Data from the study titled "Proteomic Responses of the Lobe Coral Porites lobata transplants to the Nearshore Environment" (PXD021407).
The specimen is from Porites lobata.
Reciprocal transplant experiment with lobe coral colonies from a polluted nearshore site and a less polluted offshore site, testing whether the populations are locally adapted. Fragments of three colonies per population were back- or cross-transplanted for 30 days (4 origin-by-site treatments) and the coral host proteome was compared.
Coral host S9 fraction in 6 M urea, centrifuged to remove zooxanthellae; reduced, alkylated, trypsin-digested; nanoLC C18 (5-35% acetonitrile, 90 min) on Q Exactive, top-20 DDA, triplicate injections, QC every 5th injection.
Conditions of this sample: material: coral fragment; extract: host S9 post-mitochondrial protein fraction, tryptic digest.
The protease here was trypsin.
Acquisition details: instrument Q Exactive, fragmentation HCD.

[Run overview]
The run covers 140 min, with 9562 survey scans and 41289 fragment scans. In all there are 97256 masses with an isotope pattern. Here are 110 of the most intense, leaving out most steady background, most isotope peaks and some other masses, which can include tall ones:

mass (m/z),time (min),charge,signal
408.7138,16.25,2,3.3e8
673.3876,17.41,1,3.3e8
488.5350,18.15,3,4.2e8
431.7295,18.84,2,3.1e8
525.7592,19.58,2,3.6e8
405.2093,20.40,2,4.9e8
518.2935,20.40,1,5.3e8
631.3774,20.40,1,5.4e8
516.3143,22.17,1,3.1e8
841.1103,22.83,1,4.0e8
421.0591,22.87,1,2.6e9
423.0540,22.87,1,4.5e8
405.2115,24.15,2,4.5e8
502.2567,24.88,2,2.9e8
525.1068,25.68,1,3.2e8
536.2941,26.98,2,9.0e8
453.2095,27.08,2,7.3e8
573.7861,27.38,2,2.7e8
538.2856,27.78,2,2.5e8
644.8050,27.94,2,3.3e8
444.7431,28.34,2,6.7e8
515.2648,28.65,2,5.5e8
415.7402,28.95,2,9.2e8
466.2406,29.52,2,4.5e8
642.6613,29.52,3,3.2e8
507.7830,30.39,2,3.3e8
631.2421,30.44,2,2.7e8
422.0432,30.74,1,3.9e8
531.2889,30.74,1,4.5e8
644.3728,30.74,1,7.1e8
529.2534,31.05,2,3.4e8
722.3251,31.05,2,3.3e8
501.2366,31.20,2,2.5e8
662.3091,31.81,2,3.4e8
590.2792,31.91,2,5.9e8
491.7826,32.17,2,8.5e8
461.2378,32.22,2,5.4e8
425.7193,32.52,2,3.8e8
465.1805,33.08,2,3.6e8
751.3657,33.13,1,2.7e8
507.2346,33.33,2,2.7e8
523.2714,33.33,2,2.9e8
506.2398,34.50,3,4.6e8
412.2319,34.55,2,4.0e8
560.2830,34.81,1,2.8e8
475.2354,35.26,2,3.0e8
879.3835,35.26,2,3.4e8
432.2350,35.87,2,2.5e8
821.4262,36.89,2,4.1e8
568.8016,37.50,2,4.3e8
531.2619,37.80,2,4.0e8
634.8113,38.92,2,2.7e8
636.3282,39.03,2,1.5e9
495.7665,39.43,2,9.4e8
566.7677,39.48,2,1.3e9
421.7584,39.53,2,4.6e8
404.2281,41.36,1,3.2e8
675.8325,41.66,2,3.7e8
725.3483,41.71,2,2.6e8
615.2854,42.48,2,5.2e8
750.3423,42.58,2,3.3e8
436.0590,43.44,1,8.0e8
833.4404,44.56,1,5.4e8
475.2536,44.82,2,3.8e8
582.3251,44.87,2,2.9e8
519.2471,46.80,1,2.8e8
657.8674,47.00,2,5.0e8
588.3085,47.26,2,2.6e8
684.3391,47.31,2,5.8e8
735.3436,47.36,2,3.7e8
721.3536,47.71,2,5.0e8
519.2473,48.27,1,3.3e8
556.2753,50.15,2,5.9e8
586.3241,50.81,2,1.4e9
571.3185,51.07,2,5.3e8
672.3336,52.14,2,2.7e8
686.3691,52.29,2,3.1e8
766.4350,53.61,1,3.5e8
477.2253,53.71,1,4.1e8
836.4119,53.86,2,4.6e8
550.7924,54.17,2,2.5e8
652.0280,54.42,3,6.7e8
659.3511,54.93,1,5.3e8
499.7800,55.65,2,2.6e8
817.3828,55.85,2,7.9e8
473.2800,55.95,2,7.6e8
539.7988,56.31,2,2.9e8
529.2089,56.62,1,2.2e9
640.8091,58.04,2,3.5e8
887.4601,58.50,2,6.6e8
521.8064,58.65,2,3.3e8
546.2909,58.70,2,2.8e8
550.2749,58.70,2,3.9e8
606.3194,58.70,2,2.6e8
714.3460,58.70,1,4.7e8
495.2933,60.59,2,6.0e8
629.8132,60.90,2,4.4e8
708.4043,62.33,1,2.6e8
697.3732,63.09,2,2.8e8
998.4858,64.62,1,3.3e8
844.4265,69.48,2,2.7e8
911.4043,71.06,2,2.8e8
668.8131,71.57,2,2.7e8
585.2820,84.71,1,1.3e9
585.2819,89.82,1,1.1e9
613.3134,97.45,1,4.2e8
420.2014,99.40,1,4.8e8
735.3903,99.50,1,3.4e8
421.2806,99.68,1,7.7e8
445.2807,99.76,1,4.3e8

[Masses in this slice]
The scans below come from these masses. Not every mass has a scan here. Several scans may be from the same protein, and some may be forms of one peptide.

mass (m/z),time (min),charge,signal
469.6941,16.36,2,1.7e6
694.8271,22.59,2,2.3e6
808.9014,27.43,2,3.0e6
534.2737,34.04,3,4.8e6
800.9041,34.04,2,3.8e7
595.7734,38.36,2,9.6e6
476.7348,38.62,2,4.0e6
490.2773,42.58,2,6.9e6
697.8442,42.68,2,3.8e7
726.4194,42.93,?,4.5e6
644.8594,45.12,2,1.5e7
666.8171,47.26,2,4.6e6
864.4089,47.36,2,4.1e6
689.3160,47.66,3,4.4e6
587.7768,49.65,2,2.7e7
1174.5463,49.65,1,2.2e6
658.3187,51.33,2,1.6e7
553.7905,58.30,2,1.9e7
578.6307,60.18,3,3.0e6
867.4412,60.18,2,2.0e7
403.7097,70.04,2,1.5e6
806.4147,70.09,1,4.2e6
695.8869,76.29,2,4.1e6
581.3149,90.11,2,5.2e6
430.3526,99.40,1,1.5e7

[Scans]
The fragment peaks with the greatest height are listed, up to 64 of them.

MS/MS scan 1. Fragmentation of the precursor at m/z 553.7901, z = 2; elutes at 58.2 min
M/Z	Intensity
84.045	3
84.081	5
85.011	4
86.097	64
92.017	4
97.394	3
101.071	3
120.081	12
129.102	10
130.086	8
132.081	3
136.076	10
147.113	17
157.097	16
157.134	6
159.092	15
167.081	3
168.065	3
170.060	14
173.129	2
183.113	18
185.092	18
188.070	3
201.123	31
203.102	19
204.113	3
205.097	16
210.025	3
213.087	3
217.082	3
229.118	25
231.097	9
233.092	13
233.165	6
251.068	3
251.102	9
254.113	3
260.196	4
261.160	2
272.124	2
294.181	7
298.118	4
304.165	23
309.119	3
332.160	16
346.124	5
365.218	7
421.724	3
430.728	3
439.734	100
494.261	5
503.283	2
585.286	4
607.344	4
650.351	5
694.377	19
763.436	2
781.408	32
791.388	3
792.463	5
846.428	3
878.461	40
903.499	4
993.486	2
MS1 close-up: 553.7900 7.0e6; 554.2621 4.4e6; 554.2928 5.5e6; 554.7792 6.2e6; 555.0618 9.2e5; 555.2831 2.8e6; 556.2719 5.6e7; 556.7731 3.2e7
Peaks accounted for: 147.113 y1 +K, 294.181 y2 +F, 365.218 y3 +A, 494.261 y4 +E, 607.344 y5 +L, 694.377 y6 +S, 781.408 y7 +S, 878.461 y8 +P, 439.734 y8^2+, 993.486 y9 +D, 229.118 b2 +LD, 129.102 y1-H2O, 130.086 y1-NH3, 430.728 y8-H2O^2+, 201.123 a2, 157.097 internal PS-CO, 167.081 internal PS-H2O, 185.092 internal PS, 213.087 internal DP, 254.113 internal PSS-H2O, 272.124 internal PSS, 585.286 internal PSSLEA, 84.045 immonium E-H2O, 84.081 immonium K-NH3, 86.097 immonium L/I, 120.081 immonium F
Call: LDPSSLEAFK
Confidence in the match: 99%

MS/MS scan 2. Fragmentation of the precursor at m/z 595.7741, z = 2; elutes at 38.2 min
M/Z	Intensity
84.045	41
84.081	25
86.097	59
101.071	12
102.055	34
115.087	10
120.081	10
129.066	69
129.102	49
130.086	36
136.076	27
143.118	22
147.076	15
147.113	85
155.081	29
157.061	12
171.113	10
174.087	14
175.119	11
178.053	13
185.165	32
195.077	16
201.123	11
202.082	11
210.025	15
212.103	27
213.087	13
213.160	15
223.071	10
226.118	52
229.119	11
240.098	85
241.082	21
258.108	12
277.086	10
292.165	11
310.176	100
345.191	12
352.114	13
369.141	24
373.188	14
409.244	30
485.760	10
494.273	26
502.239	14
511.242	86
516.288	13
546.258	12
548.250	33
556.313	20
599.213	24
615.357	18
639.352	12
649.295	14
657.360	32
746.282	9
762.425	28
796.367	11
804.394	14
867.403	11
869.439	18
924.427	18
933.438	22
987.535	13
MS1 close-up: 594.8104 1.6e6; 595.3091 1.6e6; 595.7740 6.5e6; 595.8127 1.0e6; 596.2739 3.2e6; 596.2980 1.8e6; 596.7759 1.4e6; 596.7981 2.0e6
Peaks accounted for: 147.113 y1 +K, 310.176 y2 +Y, 409.244 y3 +V, 556.313 y4 +F, 657.360 y5 +T, 804.394 y6 +M(+15.99), 933.438 y7 +E, 258.108 b2 +EQ, 129.102 y1-H2O, 130.086 y1-NH3, 292.165 y2-H2O, 639.352 y5-H2O, 869.439 y7-CH4SO, 240.098 b2-H2O, 241.082 b2-NH3, 369.141 b3-H2O, 102.055 a1, 84.045 immonium E-H2O, 84.081 immonium K-NH3, 101.071 immonium Q, 120.081 immonium F, 136.076 immonium Y
Call: EQEM(+15.99)TFVYK
Confidence in the match: 99%
Probably mixed in: NSPQFVQVNR (2+), giving 175.119 y1, 202.082 b2, 516.288 y4, 615.357 y5, 762.425 y6, 987.535 y8

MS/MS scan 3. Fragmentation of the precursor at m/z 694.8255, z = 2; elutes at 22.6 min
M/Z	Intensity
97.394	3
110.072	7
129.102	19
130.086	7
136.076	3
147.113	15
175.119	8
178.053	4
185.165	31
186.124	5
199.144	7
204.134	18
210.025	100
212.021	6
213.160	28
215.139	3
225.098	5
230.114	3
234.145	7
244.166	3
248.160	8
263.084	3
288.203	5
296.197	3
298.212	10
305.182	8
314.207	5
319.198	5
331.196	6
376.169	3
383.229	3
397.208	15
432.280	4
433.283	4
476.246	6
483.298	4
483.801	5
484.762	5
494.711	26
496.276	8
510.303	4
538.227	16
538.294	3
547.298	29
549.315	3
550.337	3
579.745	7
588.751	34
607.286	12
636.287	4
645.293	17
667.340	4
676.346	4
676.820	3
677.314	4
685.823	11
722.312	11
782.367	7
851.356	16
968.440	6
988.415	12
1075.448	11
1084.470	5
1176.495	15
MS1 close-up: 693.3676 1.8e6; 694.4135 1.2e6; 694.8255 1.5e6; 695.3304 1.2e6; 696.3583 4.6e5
Peaks accounted for: 147.113 y1 +K, 204.134 y2 +G, 305.182 y3 +T, 476.246 y5 +GN, 607.286 y6 +M, 722.312 y7 +D, 851.356 y8 +E, 988.415 y9 +H, 494.711 y9^2+, 1075.448 y10 +S, 538.227 y10^2+, 1176.495 y11 +T, 588.751 y11^2+, 645.293 y12^2+ +L, 213.160 b2 +VL, 314.207 b3 +T, 538.294 b5 +SH, 667.340 b6 +E, 782.367 b7 +D, 1084.470 b10 +MGN, 129.102 y1-H2O, 130.086 y1-NH3, 186.124 y2-H2O, 579.745 y11-H2O^2+, 636.287 y12-H2O^2+, 296.197 b3-H2O, 383.229 b4-H2O, 185.165 a2, 510.303 a5, 685.823 parent-H2O^2+, 215.139 internal LT, 225.098 internal SH, 110.072 immonium H
Call: VLTSHEDMGNTGK
Confidence in the match: 99%

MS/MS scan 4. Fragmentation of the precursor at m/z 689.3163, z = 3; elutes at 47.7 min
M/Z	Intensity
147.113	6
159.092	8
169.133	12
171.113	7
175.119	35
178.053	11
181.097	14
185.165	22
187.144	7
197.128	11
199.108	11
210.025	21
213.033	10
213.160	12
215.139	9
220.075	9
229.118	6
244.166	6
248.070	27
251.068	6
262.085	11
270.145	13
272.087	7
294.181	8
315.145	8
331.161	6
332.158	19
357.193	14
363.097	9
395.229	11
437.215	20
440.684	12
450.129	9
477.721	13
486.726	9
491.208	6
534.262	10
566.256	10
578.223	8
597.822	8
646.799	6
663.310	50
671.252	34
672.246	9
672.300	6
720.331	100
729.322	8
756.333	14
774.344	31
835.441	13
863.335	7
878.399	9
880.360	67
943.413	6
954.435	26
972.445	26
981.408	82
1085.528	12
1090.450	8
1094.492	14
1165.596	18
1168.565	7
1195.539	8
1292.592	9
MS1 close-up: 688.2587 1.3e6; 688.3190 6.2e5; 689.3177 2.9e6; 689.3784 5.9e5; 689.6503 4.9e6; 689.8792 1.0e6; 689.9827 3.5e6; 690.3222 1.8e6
Peaks accounted for: 175.119 y1 +R, 437.215 y3 +FD, 566.256 y4 +E, 663.310 y5 +P, 332.158 y5^2+, 720.331 y6 +G, 880.360 y7 +C(+57.02), 440.684 y7^2+, 981.408 y8 +T, 491.208 y8^2+, 1094.492 y9 +I, 1195.539 y10 +T, 1292.592 y11 +P, 646.799 y11^2+, 248.070 b2 +SC(+57.02), 363.097 b3 +D, 450.129 b4 +S, 578.223 b5 +K, 774.344 b7 +PV, 972.445 b9 +PT, 486.726 b9^2+, 1085.528 b10 +I, 863.335 y7-NH3, 756.333 b7-H2O, 954.435 b9-H2O, 477.721 b9-H2O^2+, 534.262 b10-H2O^2+, 1168.565 b11-H2O, 220.075 a2, 169.133 internal PV-CO, 171.113 internal PT-CO, 181.097 internal PT-H2O, 187.144 internal TI-CO, 197.128 internal PV, 199.108 internal PT, 215.139 internal TI, 262.085 internal TC(+57.02), 294.181 internal PVP, 331.161 internal DSK, 395.229 internal PVPT
Call: SC(+57.02)DSKPVPTITC(+57.02)GPEFDR
Confidence in the match: 99%

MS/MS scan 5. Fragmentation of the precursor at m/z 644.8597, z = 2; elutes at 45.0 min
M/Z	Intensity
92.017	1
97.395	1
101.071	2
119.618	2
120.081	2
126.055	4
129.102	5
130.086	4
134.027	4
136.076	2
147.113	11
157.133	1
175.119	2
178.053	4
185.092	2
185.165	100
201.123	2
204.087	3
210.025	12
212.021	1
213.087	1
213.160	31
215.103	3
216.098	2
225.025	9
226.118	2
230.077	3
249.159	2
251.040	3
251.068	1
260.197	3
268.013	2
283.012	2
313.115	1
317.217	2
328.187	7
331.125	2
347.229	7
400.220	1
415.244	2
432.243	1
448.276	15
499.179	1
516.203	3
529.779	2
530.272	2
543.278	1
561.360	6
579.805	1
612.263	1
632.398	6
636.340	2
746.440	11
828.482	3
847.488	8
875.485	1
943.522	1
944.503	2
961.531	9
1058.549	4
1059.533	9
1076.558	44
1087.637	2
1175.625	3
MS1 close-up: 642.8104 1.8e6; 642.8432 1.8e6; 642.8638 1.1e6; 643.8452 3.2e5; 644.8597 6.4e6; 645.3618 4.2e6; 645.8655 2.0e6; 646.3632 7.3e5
Peaks accounted for: 147.113 y1 +K, 260.197 y2 +I, 347.229 y3 +S, 448.276 y4 +T, 561.360 y5 +I, 632.398 y6 +A, 746.440 y7 +N, 847.488 y8 +T, 961.531 y9 +N, 1076.558 y10 +D, 1175.625 y11 +V, 213.160 b2 +LV, 328.187 b3 +D, 543.278 b5 +NT, 129.102 y1-H2O, 130.086 y1-NH3, 415.244 y8-H2O^2+, 943.522 y9-H2O, 944.503 y9-NH3, 1058.549 y10-H2O, 1059.533 y10-NH3, 529.779 y10-H2O^2+, 530.272 y10-NH3^2+, 579.805 y11-NH3^2+, 185.165 a2, 636.340 parent-NH3^2+, 201.123 internal SI, 215.103 internal VD, 216.098 internal NT, 230.077 internal DN, 313.115 internal DNT-H2O, 331.125 internal DNT, 400.220 internal TNAI
Call: LVDNTNAITSIK
Confidence in the match: 99%

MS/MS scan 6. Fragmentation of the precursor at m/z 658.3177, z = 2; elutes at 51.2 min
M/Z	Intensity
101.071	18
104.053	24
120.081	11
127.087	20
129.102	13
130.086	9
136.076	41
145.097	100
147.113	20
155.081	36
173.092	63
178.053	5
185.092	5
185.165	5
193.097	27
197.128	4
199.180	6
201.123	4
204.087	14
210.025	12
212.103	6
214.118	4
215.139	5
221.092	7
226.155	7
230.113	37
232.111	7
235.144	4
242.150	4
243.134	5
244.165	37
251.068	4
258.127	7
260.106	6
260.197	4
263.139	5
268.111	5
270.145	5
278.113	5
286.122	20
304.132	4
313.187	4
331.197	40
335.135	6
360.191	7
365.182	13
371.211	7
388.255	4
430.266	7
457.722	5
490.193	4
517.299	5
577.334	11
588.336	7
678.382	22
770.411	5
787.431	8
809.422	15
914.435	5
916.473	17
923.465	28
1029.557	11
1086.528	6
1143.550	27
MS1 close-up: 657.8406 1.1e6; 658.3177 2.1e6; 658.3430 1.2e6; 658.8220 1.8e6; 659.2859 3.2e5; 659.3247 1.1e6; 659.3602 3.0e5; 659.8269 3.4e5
Peaks accounted for: 147.113 y1 +K, 244.165 y2 +P, 331.197 y3 +S, 430.266 y4 +V, 577.334 y5 +F, 678.382 y6 +T, 809.422 y7 +M, 923.465 y8 +N, 1086.528 y9 +Y, 1143.550 y10 +G, 173.092 b2 +TA, 230.113 b3 +G, 129.102 y1-H2O, 130.086 y1-NH3, 226.155 y2-H2O, 313.187 y3-H2O, 155.081 b2-H2O, 212.103 b3-H2O, 490.193 b5-NH3, 145.097 a2, 185.092 internal SP, 193.097 internal GY-CO, 221.092 internal GY, 278.113 internal YN, 335.135 internal GYN, 104.053 immonium M, 120.081 immonium F, 136.076 immonium Y
Call: TAGYNMTFVSPK
Confidence in the match: 90%

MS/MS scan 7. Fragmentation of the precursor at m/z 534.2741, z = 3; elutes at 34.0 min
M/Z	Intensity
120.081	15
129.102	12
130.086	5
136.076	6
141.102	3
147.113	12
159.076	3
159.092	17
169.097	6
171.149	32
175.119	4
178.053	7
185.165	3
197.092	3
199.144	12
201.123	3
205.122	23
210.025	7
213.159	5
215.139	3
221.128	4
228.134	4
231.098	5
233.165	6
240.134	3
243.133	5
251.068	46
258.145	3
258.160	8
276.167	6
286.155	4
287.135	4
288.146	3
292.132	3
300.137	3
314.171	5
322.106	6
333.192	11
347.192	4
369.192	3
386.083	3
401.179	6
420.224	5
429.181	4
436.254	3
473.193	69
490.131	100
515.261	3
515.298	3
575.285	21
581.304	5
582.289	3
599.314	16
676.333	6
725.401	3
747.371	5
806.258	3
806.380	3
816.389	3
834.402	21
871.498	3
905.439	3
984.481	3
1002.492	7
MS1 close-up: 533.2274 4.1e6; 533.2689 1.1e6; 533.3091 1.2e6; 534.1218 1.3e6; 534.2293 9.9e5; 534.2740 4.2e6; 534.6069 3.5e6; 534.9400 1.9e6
Peaks accounted for: 147.113 y1 +K, 347.192 y3 +AE, 575.285 y5 +PM, 288.146 y5^2+, 676.333 y6 +T, 747.371 y7 +A, 834.402 y8 +S, 905.439 y9 +A, 1002.492 y10 +P, 199.144 b2 +VV, 599.314 b6, 129.102 y1-H2O, 130.086 y1-NH3, 258.145 y2-H2O, 816.389 y8-H2O, 984.481 y10-H2O, 581.304 b6-H2O, 582.289 b6-NH3, 171.149 a2, 287.135 internal TGQ, 300.137 internal PMA, 401.179 internal TGQN, 429.181 internal PMAE
Call: VVTGQNPASATPMAEK
Confidence in the match: 99%

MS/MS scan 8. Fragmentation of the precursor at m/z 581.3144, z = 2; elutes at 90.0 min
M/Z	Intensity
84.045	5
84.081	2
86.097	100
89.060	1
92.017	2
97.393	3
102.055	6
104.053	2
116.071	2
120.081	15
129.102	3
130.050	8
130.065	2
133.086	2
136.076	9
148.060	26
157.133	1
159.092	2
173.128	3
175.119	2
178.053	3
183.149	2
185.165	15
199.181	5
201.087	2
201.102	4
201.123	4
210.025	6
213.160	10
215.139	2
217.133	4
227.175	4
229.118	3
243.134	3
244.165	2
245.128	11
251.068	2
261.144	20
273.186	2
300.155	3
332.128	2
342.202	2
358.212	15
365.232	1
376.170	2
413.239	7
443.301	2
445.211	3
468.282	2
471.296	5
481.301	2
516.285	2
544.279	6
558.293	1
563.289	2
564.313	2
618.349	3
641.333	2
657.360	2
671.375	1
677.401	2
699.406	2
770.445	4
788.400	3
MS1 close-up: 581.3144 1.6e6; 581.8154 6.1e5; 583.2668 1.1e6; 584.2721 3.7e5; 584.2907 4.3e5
Peaks accounted for: 148.060 y1 +E, 261.144 y2 +L, 618.349 y5 +PFL, 213.160 b2 +LV, 342.202 b3 +E, 413.239 b4 +A, 544.279 b5 +M, 641.333 b6 +P, 788.400 b7 +F, 130.050 y1-H2O, 243.134 y2-H2O, 185.165 a2, 516.285 a5, 199.181 internal LL-CO, 201.087 internal EA, 201.123 internal VE-CO, 217.133 internal PF-CO, 227.175 internal LL, 229.118 internal VE, 245.128 internal PF, 300.155 internal VEA, 332.128 internal EAM, 358.212 internal PFL, 376.170 internal MPF, 471.296 internal PFLL, 84.045 immonium E-H2O, 86.097 immonium L/I, 102.055 immonium E, 104.053 immonium M, 120.081 immonium F
Call: LVEAMPFLLE
Confidence in the match: 99%

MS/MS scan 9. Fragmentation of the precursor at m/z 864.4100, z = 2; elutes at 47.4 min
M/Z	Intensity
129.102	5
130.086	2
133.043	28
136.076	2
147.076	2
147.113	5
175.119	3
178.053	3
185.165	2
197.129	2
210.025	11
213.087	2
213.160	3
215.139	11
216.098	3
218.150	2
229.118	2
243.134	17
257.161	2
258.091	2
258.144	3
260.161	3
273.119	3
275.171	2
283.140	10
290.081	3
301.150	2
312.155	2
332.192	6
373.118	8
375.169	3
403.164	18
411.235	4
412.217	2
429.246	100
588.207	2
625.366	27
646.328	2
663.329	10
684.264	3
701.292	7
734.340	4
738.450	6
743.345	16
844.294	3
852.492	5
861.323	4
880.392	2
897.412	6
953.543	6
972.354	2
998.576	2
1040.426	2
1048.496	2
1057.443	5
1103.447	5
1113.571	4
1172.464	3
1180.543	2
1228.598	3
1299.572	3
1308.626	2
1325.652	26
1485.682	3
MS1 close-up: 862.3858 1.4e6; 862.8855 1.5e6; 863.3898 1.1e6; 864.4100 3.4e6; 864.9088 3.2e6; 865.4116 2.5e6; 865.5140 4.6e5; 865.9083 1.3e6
Peaks accounted for: 147.113 y1 +K, 275.171 y2 +Q, 332.192 y3 +G, 429.246 y4 +P, 625.366 y6 +PV, 738.450 y7 +L, 852.492 y8 +N, 953.543 y9 +T, 1113.571 y10 +C(+57.02), 1228.598 y11 +D, 1325.652 y12 +P, 663.329 y12^2+, 1485.682 y13 +C(+57.02), 743.345 y13^2+, 243.134 b2 +LE, 403.164 b3 +C(+57.02), 1103.447 b9, 1299.572 b11 +PV, 129.102 y1-H2O, 130.086 y1-NH3, 257.161 y2-H2O, 258.144 y2-NH3, 411.235 y4-H2O, 412.217 y4-NH3, 1308.626 y12-NH3, 734.340 y13-H2O^2+, 972.354 b8-H2O, 215.139 a2, 375.169 a3, 197.129 internal PV, 213.087 internal PD, 216.098 internal TN, 258.091 internal C(+57.02)P, 283.140 internal PGQ, 290.081 internal EC(+57.02), 373.118 internal C(+57.02)PD, 588.207 internal PDC(+57.02)TN, 701.292 internal PDC(+57.02)TNL, 133.043 immonium C(cam)
Call: LEC(+57.02)PDC(+57.02)TNLPVPGQK
Confidence in the match: 99%

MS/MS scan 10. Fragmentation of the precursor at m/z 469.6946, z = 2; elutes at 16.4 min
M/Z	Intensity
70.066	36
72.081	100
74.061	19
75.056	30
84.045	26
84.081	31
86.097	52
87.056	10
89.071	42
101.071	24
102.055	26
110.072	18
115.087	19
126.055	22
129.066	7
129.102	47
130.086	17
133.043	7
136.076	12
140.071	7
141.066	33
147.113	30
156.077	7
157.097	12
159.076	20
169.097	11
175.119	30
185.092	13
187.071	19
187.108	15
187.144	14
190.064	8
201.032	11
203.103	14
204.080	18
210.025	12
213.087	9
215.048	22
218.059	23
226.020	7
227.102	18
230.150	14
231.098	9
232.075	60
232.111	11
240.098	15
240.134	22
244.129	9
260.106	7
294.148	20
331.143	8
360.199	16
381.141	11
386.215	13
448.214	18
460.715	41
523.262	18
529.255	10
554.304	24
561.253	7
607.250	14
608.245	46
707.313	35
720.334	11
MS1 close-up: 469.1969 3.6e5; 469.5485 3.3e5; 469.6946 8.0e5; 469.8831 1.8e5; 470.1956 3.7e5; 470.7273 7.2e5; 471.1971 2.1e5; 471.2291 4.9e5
Peaks accounted for: 175.119 y1 +R, 448.214 y4 +ASD, 608.245 y5 +C(+57.02), 707.313 y6 +V, 232.075 b2 +AC(+57.02), 331.143 b3 +V, 204.080 a2, 72.081 immonium V, 133.043 immonium C(cam)
Call: AC(+57.02)VC(+57.02)ASDR
Confidence in the match: 95%

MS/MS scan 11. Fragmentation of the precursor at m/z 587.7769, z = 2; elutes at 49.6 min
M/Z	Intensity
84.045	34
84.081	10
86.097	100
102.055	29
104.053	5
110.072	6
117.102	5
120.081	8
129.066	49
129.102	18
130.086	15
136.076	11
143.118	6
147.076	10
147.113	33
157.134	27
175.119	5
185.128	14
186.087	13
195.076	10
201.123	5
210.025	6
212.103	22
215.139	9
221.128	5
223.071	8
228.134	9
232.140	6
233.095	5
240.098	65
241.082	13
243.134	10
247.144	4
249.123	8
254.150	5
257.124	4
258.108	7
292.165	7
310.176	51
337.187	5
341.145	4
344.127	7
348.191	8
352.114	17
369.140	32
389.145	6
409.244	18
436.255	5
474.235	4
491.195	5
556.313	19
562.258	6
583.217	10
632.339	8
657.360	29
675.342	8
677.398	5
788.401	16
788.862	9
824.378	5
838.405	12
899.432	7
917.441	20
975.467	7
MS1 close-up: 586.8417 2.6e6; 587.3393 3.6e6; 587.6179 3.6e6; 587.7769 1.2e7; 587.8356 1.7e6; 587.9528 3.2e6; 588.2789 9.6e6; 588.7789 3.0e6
Relative to scan 2, this peptide measures about 15.99 Da lighter. Recurring here: scan 2's b2, y1, y2, y3, y4 and y5. Shifted by that mass: that scan's y6 to 788.401, y7 to 917.441.
Peaks accounted for: 147.113 y1 +K, 310.176 y2 +Y, 409.244 y3 +V, 556.313 y4 +F, 657.360 y5 +T, 788.401 y6 +M, 917.441 y7 +E, 258.108 b2 +EQ, 129.102 y1-H2O, 130.086 y1-NH3, 292.165 y2-H2O, 899.432 y7-H2O, 240.098 b2-H2O, 241.082 b2-NH3, 369.140 b3-H2O, 102.055 a1, 221.128 internal TF-CO, 233.095 internal MT, 247.144 internal FV, 249.123 internal TF, 348.191 internal TFV, 84.045 immonium E-H2O, 84.081 immonium K-NH3, 104.053 immonium M, 120.081 immonium F, 136.076 immonium Y
Call: EQEMTFVYK
Confidence in the match: 99%

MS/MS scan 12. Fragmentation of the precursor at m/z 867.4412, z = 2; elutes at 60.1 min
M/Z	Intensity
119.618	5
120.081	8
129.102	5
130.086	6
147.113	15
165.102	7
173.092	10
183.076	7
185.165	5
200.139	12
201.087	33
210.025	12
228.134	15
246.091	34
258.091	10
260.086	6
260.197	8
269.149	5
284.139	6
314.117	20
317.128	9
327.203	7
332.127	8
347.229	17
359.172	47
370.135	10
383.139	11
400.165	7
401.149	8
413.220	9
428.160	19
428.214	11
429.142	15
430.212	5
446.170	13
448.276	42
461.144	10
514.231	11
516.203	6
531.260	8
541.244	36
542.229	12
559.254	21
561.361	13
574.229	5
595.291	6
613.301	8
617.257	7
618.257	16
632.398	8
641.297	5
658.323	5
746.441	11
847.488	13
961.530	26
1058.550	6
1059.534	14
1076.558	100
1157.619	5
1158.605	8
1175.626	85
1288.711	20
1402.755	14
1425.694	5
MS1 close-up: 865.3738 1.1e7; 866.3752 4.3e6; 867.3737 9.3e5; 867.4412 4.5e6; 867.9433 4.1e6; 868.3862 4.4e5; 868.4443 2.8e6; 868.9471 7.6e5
Against scan 5, the neutral mass is about 445.16 Da heavier. Recurring here: that scan's y4, y5, y6, y7, y8, y9, y10 and y11. Moved by the same mass: scan 5's b2 to 658.323 (b6 here).
Peaks accounted for: 147.113 y1 +K, 260.197 y2 +I, 347.229 y3 +S, 448.276 y4 +T, 561.361 y5 +I, 632.398 y6 +A, 746.441 y7 +N, 847.488 y8 +T, 961.530 y9 +N, 1076.558 y10 +D, 1175.626 y11 +V, 1288.711 y12 +L, 1402.755 y13 +N, 201.087 b2 +EA, 332.127 b3 +M, 446.170 b4 +N, 559.254 b5 +L, 658.323 b6 +V, 129.102 y1-H2O, 130.086 y1-NH3, 1058.550 y10-H2O, 1059.534 y10-NH3, 1157.619 y11-H2O, 1158.605 y11-NH3, 183.076 b2-H2O, 314.117 b3-H2O, 428.160 b4-H2O, 429.142 b4-NH3, 541.244 b5-H2O, 542.229 b5-NH3, 641.297 b6-NH3, 173.092 a2, 531.260 a5, 200.139 internal NL-CO, 228.134 internal NL, 246.091 internal MN, 317.128 internal AMN, 327.203 internal NLV, 359.172 internal MNL, 430.212 internal AMNL
Call: EAMNLVDNTNAITSIK
Confidence in the match: 99%

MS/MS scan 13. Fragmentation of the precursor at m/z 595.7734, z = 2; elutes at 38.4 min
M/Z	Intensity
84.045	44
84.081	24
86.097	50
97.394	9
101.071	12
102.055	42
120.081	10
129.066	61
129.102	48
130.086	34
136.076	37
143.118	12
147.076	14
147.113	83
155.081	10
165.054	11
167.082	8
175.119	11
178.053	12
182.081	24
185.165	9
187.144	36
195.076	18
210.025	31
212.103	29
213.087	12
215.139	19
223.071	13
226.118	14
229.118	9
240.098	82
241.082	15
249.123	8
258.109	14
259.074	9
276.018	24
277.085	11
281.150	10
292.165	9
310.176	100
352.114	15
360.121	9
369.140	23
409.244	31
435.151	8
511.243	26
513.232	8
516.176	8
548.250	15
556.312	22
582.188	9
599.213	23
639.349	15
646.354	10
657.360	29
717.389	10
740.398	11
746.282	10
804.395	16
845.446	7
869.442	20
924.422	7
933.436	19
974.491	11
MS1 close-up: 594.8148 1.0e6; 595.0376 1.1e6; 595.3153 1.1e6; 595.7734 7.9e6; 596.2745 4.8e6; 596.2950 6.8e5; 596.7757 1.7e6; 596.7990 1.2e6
The same precursor as scan 2 and at about the same time. The peaks in common include scan 2's b2, y1, y2, y3, y4, y5, y6 and y7.
Peaks accounted for: 147.113 y1 +K, 310.176 y2 +Y, 409.244 y3 +V, 556.312 y4 +F, 657.360 y5 +T, 804.395 y6 +M(+15.99), 933.436 y7 +E, 258.109 b2 +EQ, 129.102 y1-H2O, 130.086 y1-NH3, 292.165 y2-H2O, 639.349 y5-H2O, 740.398 y6-CH4SO, 869.442 y7-CH4SO, 240.098 b2-H2O, 241.082 b2-NH3, 369.140 b3-H2O, 516.176 b4-H2O, 102.055 a1, 249.123 internal TF, 259.074 internal EM(+15.99)-H2O, 277.085 internal EM(+15.99), 84.045 immonium E-H2O, 84.081 immonium K-NH3, 101.071 immonium Q, 120.081 immonium F, 136.076 immonium Y
Call: EQEM(+15.99)TFVYK
Confidence in the match: 99%

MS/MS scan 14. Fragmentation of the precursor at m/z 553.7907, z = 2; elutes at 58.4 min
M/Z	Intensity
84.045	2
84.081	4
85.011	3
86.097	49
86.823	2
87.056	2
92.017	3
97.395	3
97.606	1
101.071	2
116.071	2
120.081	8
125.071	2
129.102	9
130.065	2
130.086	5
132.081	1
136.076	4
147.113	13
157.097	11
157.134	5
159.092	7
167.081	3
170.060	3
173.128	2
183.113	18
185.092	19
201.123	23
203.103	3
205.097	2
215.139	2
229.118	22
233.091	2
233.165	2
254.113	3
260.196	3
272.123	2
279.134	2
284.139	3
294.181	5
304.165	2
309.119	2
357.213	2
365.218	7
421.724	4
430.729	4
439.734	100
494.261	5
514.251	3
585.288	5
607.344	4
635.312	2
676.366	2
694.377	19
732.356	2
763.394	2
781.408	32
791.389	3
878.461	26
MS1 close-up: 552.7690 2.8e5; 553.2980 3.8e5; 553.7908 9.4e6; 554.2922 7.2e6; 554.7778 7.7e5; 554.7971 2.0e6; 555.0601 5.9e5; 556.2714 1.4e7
Same precursor as scan 1 and at about the same time. Shared peaks include that scan's y2, y3, y4, y5, y6, y7, y8 and y8^2+.
Peaks accounted for: 147.113 y1 +K, 294.181 y2 +F, 365.218 y3 +A, 494.261 y4 +E, 607.344 y5 +L, 694.377 y6 +S, 781.408 y7 +S, 878.461 y8 +P, 439.734 y8^2+, 229.118 b2 +LD, 129.102 y1-H2O, 130.086 y1-NH3, 676.366 y6-H2O, 763.394 y7-H2O, 430.729 y8-H2O^2+, 201.123 a2, 157.097 internal PS-CO, 167.081 internal PS-H2O, 185.092 internal PS, 254.113 internal PSS-H2O, 272.123 internal PSS, 514.251 internal PSSLE, 585.288 internal PSSLEA, 84.045 immonium E-H2O, 84.081 immonium K-NH3, 86.097 immonium L/I, 120.081 immonium F
Call: LDPSSLEAFK
Confidence in the match: 99%

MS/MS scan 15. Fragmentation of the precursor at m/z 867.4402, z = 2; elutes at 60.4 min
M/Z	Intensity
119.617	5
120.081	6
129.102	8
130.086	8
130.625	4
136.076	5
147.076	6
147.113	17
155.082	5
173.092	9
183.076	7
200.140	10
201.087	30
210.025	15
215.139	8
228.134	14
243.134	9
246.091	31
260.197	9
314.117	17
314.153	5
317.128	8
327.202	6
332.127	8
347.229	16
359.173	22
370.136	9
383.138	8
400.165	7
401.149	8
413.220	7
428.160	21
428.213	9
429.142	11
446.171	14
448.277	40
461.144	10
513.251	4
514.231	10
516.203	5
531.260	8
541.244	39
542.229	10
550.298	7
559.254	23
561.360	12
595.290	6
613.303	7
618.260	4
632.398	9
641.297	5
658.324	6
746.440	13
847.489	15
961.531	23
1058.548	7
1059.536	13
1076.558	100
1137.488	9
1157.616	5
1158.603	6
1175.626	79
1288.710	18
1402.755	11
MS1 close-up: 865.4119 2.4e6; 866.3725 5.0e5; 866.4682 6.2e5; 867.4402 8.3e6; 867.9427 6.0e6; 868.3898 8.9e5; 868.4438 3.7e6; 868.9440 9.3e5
The same precursor as scan 12 and at about the same time. Recurring here: that scan's y6, y7, y8, y9, y10, y11, y12 and y13.
Peaks accounted for: 147.113 y1 +K, 260.197 y2 +I, 347.229 y3 +S, 448.277 y4 +T, 561.360 y5 +I, 632.398 y6 +A, 746.440 y7 +N, 847.489 y8 +T, 961.531 y9 +N, 1076.558 y10 +D, 1175.626 y11 +V, 1288.710 y12 +L, 1402.755 y13 +N, 201.087 b2 +EA, 332.127 b3 +M, 446.171 b4 +N, 559.254 b5 +L, 658.324 b6 +V, 129.102 y1-H2O, 130.086 y1-NH3, 1058.548 y10-H2O, 1059.536 y10-NH3, 1157.616 y11-H2O, 1158.603 y11-NH3, 183.076 b2-H2O, 314.117 b3-H2O, 428.160 b4-H2O, 429.142 b4-NH3, 541.244 b5-H2O, 542.229 b5-NH3, 641.297 b6-NH3, 173.092 a2, 531.260 a5, 200.140 internal NL-CO, 215.139 internal IT, 228.134 internal NL, 246.091 internal MN, 317.128 internal AMN, 327.202 internal NLV, 359.173 internal MNL
Call: EAMNLVDNTNAITSIK
Confidence in the match: 99%

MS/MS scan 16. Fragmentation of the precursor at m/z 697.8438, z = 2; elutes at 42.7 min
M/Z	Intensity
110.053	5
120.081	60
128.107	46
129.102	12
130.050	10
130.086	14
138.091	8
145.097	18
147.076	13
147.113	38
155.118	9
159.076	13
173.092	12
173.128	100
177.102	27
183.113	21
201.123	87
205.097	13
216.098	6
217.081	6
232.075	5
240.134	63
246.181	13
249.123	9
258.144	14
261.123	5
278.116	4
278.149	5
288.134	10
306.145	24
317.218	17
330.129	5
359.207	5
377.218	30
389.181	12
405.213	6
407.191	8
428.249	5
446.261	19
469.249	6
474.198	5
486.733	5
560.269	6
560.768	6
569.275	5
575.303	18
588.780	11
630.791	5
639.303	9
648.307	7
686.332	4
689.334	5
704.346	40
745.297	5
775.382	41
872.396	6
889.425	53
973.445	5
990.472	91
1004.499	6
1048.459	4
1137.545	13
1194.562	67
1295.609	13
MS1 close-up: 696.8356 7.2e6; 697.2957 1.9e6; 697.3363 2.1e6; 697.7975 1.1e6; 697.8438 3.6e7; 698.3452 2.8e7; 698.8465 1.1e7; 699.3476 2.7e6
Peaks accounted for: 147.113 y1 +K, 246.181 y2 +V, 317.218 y3 +A, 446.261 y4 +E, 575.303 y5 +E, 704.346 y6 +E, 775.382 y7 +A, 889.425 y8 +N, 990.472 y9 +T, 1137.545 y10 +F, 569.275 y10^2+, 1194.562 y11 +G, 1295.609 y12 +T, 648.307 y12^2+, 201.123 b2 +VT, 258.144 b3 +G, 405.213 b4 +F, 129.102 y1-H2O, 130.086 y1-NH3, 428.249 y4-H2O, 686.332 y6-H2O, 872.396 y8-NH3, 973.445 y9-NH3, 486.733 y9-H2O^2+, 560.269 y10-H2O^2+, 588.780 y11-H2O^2+, 639.303 y12-H2O^2+, 183.113 b2-H2O, 240.134 b3-H2O, 173.128 a2, 377.218 a4, 689.334 parent-NH3^2+, 159.076 internal TG, 177.102 internal GF-CO, 205.097 internal GF, 216.098 internal TN, 249.123 internal FT, 288.134 internal TGF-H2O, 306.145 internal TGF, 330.129 internal AEE, 407.191 internal TGFT, 120.081 immonium F, 560.768 y10-H2O^2+ M+1
Call: VTGFTNAEEEAVK
Confidence in the match: 99%

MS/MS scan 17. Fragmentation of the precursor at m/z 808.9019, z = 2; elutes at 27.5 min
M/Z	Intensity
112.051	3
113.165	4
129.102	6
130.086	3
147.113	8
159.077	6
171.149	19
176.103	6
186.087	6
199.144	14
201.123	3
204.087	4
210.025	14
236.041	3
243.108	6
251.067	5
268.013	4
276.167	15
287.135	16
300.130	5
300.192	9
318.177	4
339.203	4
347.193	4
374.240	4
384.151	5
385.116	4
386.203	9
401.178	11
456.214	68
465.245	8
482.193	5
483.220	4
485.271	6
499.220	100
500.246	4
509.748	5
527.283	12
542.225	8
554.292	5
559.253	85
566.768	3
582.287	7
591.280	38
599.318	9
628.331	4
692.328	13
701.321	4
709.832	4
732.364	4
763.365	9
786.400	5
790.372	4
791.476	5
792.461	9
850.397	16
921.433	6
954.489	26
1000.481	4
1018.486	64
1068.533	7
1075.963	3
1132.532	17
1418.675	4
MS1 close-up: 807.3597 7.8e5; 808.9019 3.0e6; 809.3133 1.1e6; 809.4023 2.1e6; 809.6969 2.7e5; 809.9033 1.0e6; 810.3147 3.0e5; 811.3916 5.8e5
Relative to scan 7, this peptide measures about 15.99 Da heavier. The peaks in common include that scan's b2, b6, y1 and y3. Moved by the same mass: scan 7's y5 to 591.280, y6 to 692.328, y7 to 763.365, y8 to 850.397, y9 to 921.433.
Peaks accounted for: 147.113 y1 +K, 347.193 y3 +AE, 591.280 y5 +PM(+15.99), 692.328 y6 +T, 763.365 y7 +A, 850.397 y8 +S, 921.433 y9 +A, 1018.486 y10 +P, 509.748 y10^2+, 1132.532 y11 +N, 566.768 y11^2+, 709.832 y14^2+ +TGQ, 199.144 b2 +VV, 300.192 b3 +T, 485.271 b5 +GQ, 599.318 b6 +N, 129.102 y1-H2O, 130.086 y1-NH3, 527.283 y5-CH4SO, 628.331 y6-CH4SO, 786.400 y8-CH4SO, 954.489 y10-CH4SO, 1000.481 y10-H2O, 1068.533 y11-CH4SO, 701.321 y14-NH3^2+, 339.203 b4-H2O, 582.287 b6-NH3, 171.149 a2, 287.135 internal TGQ, 300.130 internal GQN, 386.203 internal VTGQ, 401.178 internal TGQN
Call: VVTGQNPASATPM(+15.99)AEK
Confidence in the match: 99%

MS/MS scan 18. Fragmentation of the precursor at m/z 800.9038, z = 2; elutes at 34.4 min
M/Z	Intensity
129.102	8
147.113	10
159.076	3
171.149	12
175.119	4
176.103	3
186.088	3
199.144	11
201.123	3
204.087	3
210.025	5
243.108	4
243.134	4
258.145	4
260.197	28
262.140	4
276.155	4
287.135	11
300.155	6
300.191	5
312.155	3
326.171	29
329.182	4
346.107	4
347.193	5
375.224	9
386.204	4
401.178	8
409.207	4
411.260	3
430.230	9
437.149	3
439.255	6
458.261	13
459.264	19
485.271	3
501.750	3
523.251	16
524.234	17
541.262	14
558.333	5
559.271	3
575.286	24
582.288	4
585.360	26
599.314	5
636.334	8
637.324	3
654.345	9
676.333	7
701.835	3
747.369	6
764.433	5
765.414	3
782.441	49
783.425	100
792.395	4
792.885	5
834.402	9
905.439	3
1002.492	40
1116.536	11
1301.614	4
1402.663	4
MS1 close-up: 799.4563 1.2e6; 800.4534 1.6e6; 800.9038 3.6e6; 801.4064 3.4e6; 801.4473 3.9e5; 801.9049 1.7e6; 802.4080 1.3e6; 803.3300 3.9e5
Same neutral mass as scan 7, at another charge and at about the same time. Shared peaks include scan 7's y1, y3, y5, y6, y7, y8, y9 and y10.
Peaks accounted for: 147.113 y1 +K, 276.155 y2 +E, 347.193 y3 +A, 575.286 y5 +PM, 676.333 y6 +T, 747.369 y7 +A, 834.402 y8 +S, 905.439 y9 +A, 1002.492 y10 +P, 501.750 y10^2+, 1116.536 y11 +N, 1301.614 y13 +GQ, 1402.663 y14 +T, 701.835 y14^2+, 199.144 b2 +VV, 300.191 b3 +T, 485.271 b5 +GQ, 599.314 b6 +N, 129.102 y1-H2O, 258.145 y2-H2O, 329.182 y3-H2O, 582.288 b6-NH3, 171.149 a2, 792.395 parent-NH3^2+, 287.135 internal TGQ, 386.204 internal VTGQ, 401.178 internal TGQN
Call: VVTGQNPASATPMAEK
Confidence in the match: 99%

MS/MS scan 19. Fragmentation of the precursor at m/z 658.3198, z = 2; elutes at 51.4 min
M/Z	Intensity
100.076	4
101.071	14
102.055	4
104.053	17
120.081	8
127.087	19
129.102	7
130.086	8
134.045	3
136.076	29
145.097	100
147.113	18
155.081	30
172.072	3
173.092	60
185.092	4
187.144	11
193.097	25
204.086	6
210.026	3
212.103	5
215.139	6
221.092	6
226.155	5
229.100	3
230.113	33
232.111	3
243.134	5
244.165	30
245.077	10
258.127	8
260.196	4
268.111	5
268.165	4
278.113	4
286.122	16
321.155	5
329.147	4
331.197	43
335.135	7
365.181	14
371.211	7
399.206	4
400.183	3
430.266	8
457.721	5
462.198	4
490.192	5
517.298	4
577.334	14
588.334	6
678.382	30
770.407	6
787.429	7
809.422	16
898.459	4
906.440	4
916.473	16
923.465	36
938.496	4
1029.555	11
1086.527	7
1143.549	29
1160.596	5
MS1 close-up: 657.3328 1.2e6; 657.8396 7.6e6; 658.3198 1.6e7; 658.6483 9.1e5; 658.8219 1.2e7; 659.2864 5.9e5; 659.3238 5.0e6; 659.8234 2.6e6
The same precursor as scan 6 and at about the same time. Recurring here: that scan's y3, y4, y5, y6, y7, y8, y9 and y10.
Peaks accounted for: 147.113 y1 +K, 244.165 y2 +P, 331.197 y3 +S, 430.266 y4 +V, 577.334 y5 +F, 678.382 y6 +T, 809.422 y7 +M, 923.465 y8 +N, 1086.527 y9 +Y, 1143.549 y10 +G, 173.092 b2 +TA, 230.113 b3 +G, 129.102 y1-H2O, 130.086 y1-NH3, 226.155 y2-H2O, 906.440 y8-NH3, 155.081 b2-H2O, 212.103 b3-H2O, 490.192 b5-NH3, 145.097 a2, 185.092 internal SP, 193.097 internal GY-CO, 221.092 internal GY, 278.113 internal YN, 335.135 internal GYN, 104.053 immonium M, 120.081 immonium F, 136.076 immonium Y
Call: TAGYNMTFVSPK
Confidence in the match: 99%

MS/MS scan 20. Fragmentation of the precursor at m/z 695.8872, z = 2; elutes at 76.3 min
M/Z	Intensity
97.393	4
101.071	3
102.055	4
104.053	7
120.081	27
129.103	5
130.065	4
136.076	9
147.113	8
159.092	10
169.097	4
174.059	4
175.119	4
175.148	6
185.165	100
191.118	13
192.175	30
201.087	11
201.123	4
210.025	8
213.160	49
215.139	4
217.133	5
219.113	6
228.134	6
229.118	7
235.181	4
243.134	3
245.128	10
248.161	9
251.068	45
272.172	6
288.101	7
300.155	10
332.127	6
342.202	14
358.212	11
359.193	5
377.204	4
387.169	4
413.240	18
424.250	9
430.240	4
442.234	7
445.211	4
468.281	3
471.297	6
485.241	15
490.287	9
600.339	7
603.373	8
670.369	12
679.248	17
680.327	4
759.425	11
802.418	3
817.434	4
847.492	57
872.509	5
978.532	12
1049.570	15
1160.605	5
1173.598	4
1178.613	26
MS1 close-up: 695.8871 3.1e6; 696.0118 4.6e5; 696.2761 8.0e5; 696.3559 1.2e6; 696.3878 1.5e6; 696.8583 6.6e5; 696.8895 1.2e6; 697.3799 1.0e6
Relative to scan 8, the neutral mass is about 229.15 Da heavier. Shared peaks include scan 8's b2, b3 and b4. Shifted by that mass: scan 8's y1 to 377.204 (y3 here), y2 to 490.287 (y4 here), y5 to 847.492 (y7 here).
Peaks accounted for: 147.113 y1 +K, 248.161 y2 +T, 377.204 y3 +E, 490.287 y4 +L, 603.373 y5 +L, 847.492 y7 +PF, 424.250 y7^2+, 978.532 y8 +M, 1049.570 y9 +A, 1178.613 y10 +E, 213.160 b2 +LV, 342.202 b3 +E, 413.240 b4 +A, 129.103 y1-H2O, 359.193 y3-H2O, 1160.605 y10-H2O, 185.165 a2, 201.087 internal EA, 201.123 internal VE-CO, 215.139 internal LE-CO, 217.133 internal PF-CO, 229.118 internal VE, 243.134 internal LE, 245.128 internal PF, 300.155 internal VEA, 332.127 internal EAM, 358.212 internal PFL, 471.297 internal PFLL, 600.339 internal PFLLE, 102.055 immonium E, 104.053 immonium M, 120.081 immonium F
Call: LVEAMPFLLETK
Confidence in the match: 99%

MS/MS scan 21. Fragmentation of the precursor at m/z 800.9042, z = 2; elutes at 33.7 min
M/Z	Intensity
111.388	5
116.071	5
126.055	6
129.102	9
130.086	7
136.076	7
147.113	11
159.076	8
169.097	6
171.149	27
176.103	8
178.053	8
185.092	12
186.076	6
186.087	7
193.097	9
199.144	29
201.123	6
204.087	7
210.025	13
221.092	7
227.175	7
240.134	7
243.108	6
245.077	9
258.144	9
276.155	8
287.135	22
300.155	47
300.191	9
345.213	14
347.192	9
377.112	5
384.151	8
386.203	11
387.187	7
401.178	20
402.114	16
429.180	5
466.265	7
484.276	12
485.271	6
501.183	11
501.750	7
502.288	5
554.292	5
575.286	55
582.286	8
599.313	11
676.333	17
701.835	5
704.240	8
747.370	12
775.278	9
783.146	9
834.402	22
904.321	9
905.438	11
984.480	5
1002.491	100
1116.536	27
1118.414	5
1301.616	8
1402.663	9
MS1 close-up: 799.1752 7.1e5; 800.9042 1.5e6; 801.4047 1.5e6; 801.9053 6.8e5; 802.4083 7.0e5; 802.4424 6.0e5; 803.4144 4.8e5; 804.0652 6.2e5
The same precursor as scan 18. Shared peaks include that scan's y8, y9, y10, y10^2+, y11, y13, y14 and y14^2+.
Peaks accounted for: 147.113 y1 +K, 276.155 y2 +E, 347.192 y3 +A, 575.286 y5 +PM, 676.333 y6 +T, 747.370 y7 +A, 834.402 y8 +S, 905.438 y9 +A, 1002.491 y10 +P, 501.750 y10^2+, 1116.536 y11 +N, 1301.616 y13 +GQ, 1402.663 y14 +T, 701.835 y14^2+, 199.144 b2 +VV, 300.191 b3 +T, 485.271 b5 +GQ, 599.313 b6 +N, 129.102 y1-H2O, 130.086 y1-NH3, 258.144 y2-H2O, 984.480 y10-H2O, 582.286 b6-NH3, 171.149 a2, 159.076 internal TG, 169.097 internal PA, 186.087 internal GQ, 201.123 internal VT, 243.108 internal QN, 287.135 internal TGQ, 386.203 internal VTGQ, 401.178 internal TGQN, 429.180 internal PMAE
Call: VVTGQNPASATPMAEK
Confidence in the match: 99%

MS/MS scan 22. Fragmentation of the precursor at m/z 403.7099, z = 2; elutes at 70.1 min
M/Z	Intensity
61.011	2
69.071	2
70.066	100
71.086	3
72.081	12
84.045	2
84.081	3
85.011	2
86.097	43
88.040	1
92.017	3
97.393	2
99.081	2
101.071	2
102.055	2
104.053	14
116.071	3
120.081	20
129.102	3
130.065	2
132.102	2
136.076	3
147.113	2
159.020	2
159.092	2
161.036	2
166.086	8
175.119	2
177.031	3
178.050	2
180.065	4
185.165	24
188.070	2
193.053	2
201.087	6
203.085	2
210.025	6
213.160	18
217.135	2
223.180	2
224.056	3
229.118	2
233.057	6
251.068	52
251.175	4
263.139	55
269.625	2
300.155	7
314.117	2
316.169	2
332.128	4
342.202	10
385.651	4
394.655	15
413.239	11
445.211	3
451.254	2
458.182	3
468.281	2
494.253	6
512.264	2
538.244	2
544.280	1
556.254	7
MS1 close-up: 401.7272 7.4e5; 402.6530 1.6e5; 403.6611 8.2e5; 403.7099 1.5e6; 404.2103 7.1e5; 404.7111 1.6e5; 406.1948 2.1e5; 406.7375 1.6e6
Compared with scan 8, this peptide measures about 355.21 Da lighter. The peaks in common include scan 8's b2, b3, b4 and b5. Shifted by that mass: that scan's y5 to 263.139 (y2 here).
Peaks accounted for: 166.086 y1 +F, 263.139 y2 +P, 213.160 b2 +LV, 342.202 b3 +E, 413.239 b4 +A, 544.280 b5 +M, 185.165 a2, 201.087 internal EA, 203.085 internal AM, 229.118 internal VE, 300.155 internal VEA, 314.117 internal EAM-H2O, 332.128 internal EAM, 70.066 immonium P, 72.081 immonium V, 84.045 immonium E-H2O, 86.097 immonium L/I, 102.055 immonium E, 104.053 immonium M, 120.081 immonium F
Call: LVEAMPF
Confidence in the match: 90%

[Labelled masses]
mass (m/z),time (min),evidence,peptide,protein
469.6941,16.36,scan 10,AC(+57.02)VC(+57.02)ASDR,DJ-1/PfpI domain-containing protein (A0ABN8QAI9)
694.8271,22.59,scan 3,VLTSHEDMGNTGK,DJ-1/PfpI domain-containing protein (A0ABN8QAI9)
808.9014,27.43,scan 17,VVTGQNPASATPM(+15.99)AEK,DJ-1/PfpI domain-containing protein (A0ABN8QAI9)
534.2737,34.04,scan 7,VVTGQNPASATPMAEK,DJ-1/PfpI domain-containing protein (A0ABN8QAI9)
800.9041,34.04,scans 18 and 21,VVTGQNPASATPMAEK,DJ-1/PfpI domain-containing protein (A0ABN8QAI9)
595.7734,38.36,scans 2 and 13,EQEM(+15.99)TFVYK,Sodefrin-like factor (A0ABN8QLF1)
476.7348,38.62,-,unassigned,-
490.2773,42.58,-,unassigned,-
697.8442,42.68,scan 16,VTGFTNAEEEAVK,DJ-1/PfpI domain-containing protein (A0ABN8QAI9)
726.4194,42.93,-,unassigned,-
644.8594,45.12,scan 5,LVDNTNAITSIK,DJ-1/PfpI domain-containing protein (A0ABN8QAI9)
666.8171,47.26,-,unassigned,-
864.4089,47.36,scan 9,LEC(+57.02)PDC(+57.02)TNLPVPGQK,Sodefrin-like factor (A0ABN8QLF1)
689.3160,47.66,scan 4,SC(+57.02)DSKPVPTITC(+57.02)GPEFDR,Sodefrin-like factor (A0ABN8QLF1)
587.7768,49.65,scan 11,EQEMTFVYK,Sodefrin-like factor (A0ABN8QLF1)
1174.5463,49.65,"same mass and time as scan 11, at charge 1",EQEMTFVYK,Sodefrin-like factor (A0ABN8QLF1)
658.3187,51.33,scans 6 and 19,TAGYNMTFVSPK,DJ-1/PfpI domain-containing protein (A0ABN8QAI9)
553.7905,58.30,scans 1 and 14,LDPSSLEAFK,DJ-1/PfpI domain-containing protein (A0ABN8QAI9)
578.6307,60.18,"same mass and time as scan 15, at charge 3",EAMNLVDNTNAITSIK,DJ-1/PfpI domain-containing protein (A0ABN8QAI9)
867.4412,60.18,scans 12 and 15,EAMNLVDNTNAITSIK,DJ-1/PfpI domain-containing protein (A0ABN8QAI9)
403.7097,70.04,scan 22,LVEAMPF,DJ-1/PfpI domain-containing protein (A0ABN8QAI9)
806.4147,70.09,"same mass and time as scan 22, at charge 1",LVEAMPF,DJ-1/PfpI domain-containing protein (A0ABN8QAI9)
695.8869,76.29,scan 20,LVEAMPFLLETK,DJ-1/PfpI domain-containing protein (A0ABN8QAI9)
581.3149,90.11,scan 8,LVEAMPFLLE,DJ-1/PfpI domain-containing protein (A0ABN8QAI9)
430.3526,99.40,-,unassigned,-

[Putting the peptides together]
- Scans 1, 3, 5, 6, 7, 8, 10, 12, 14, 15, 16, 17, 18, 19, 20, 21 and 22: 11 peptides of DJ-1/PfpI domain-containing protein (PLOB_00002502, A0ABN8QAI9). These scans cover residues 7-19, 37-48, 54-63, 76-91, 157-181 and 198-221 of its 229 residues.
- Scans 2, 4, 9, 11 and 13: 3 peptides of Sodefrin-like factor (PLOB_00006211, A0ABN8QLF1). These scans cover residues 23-55 and 65-73 of its 154 residues.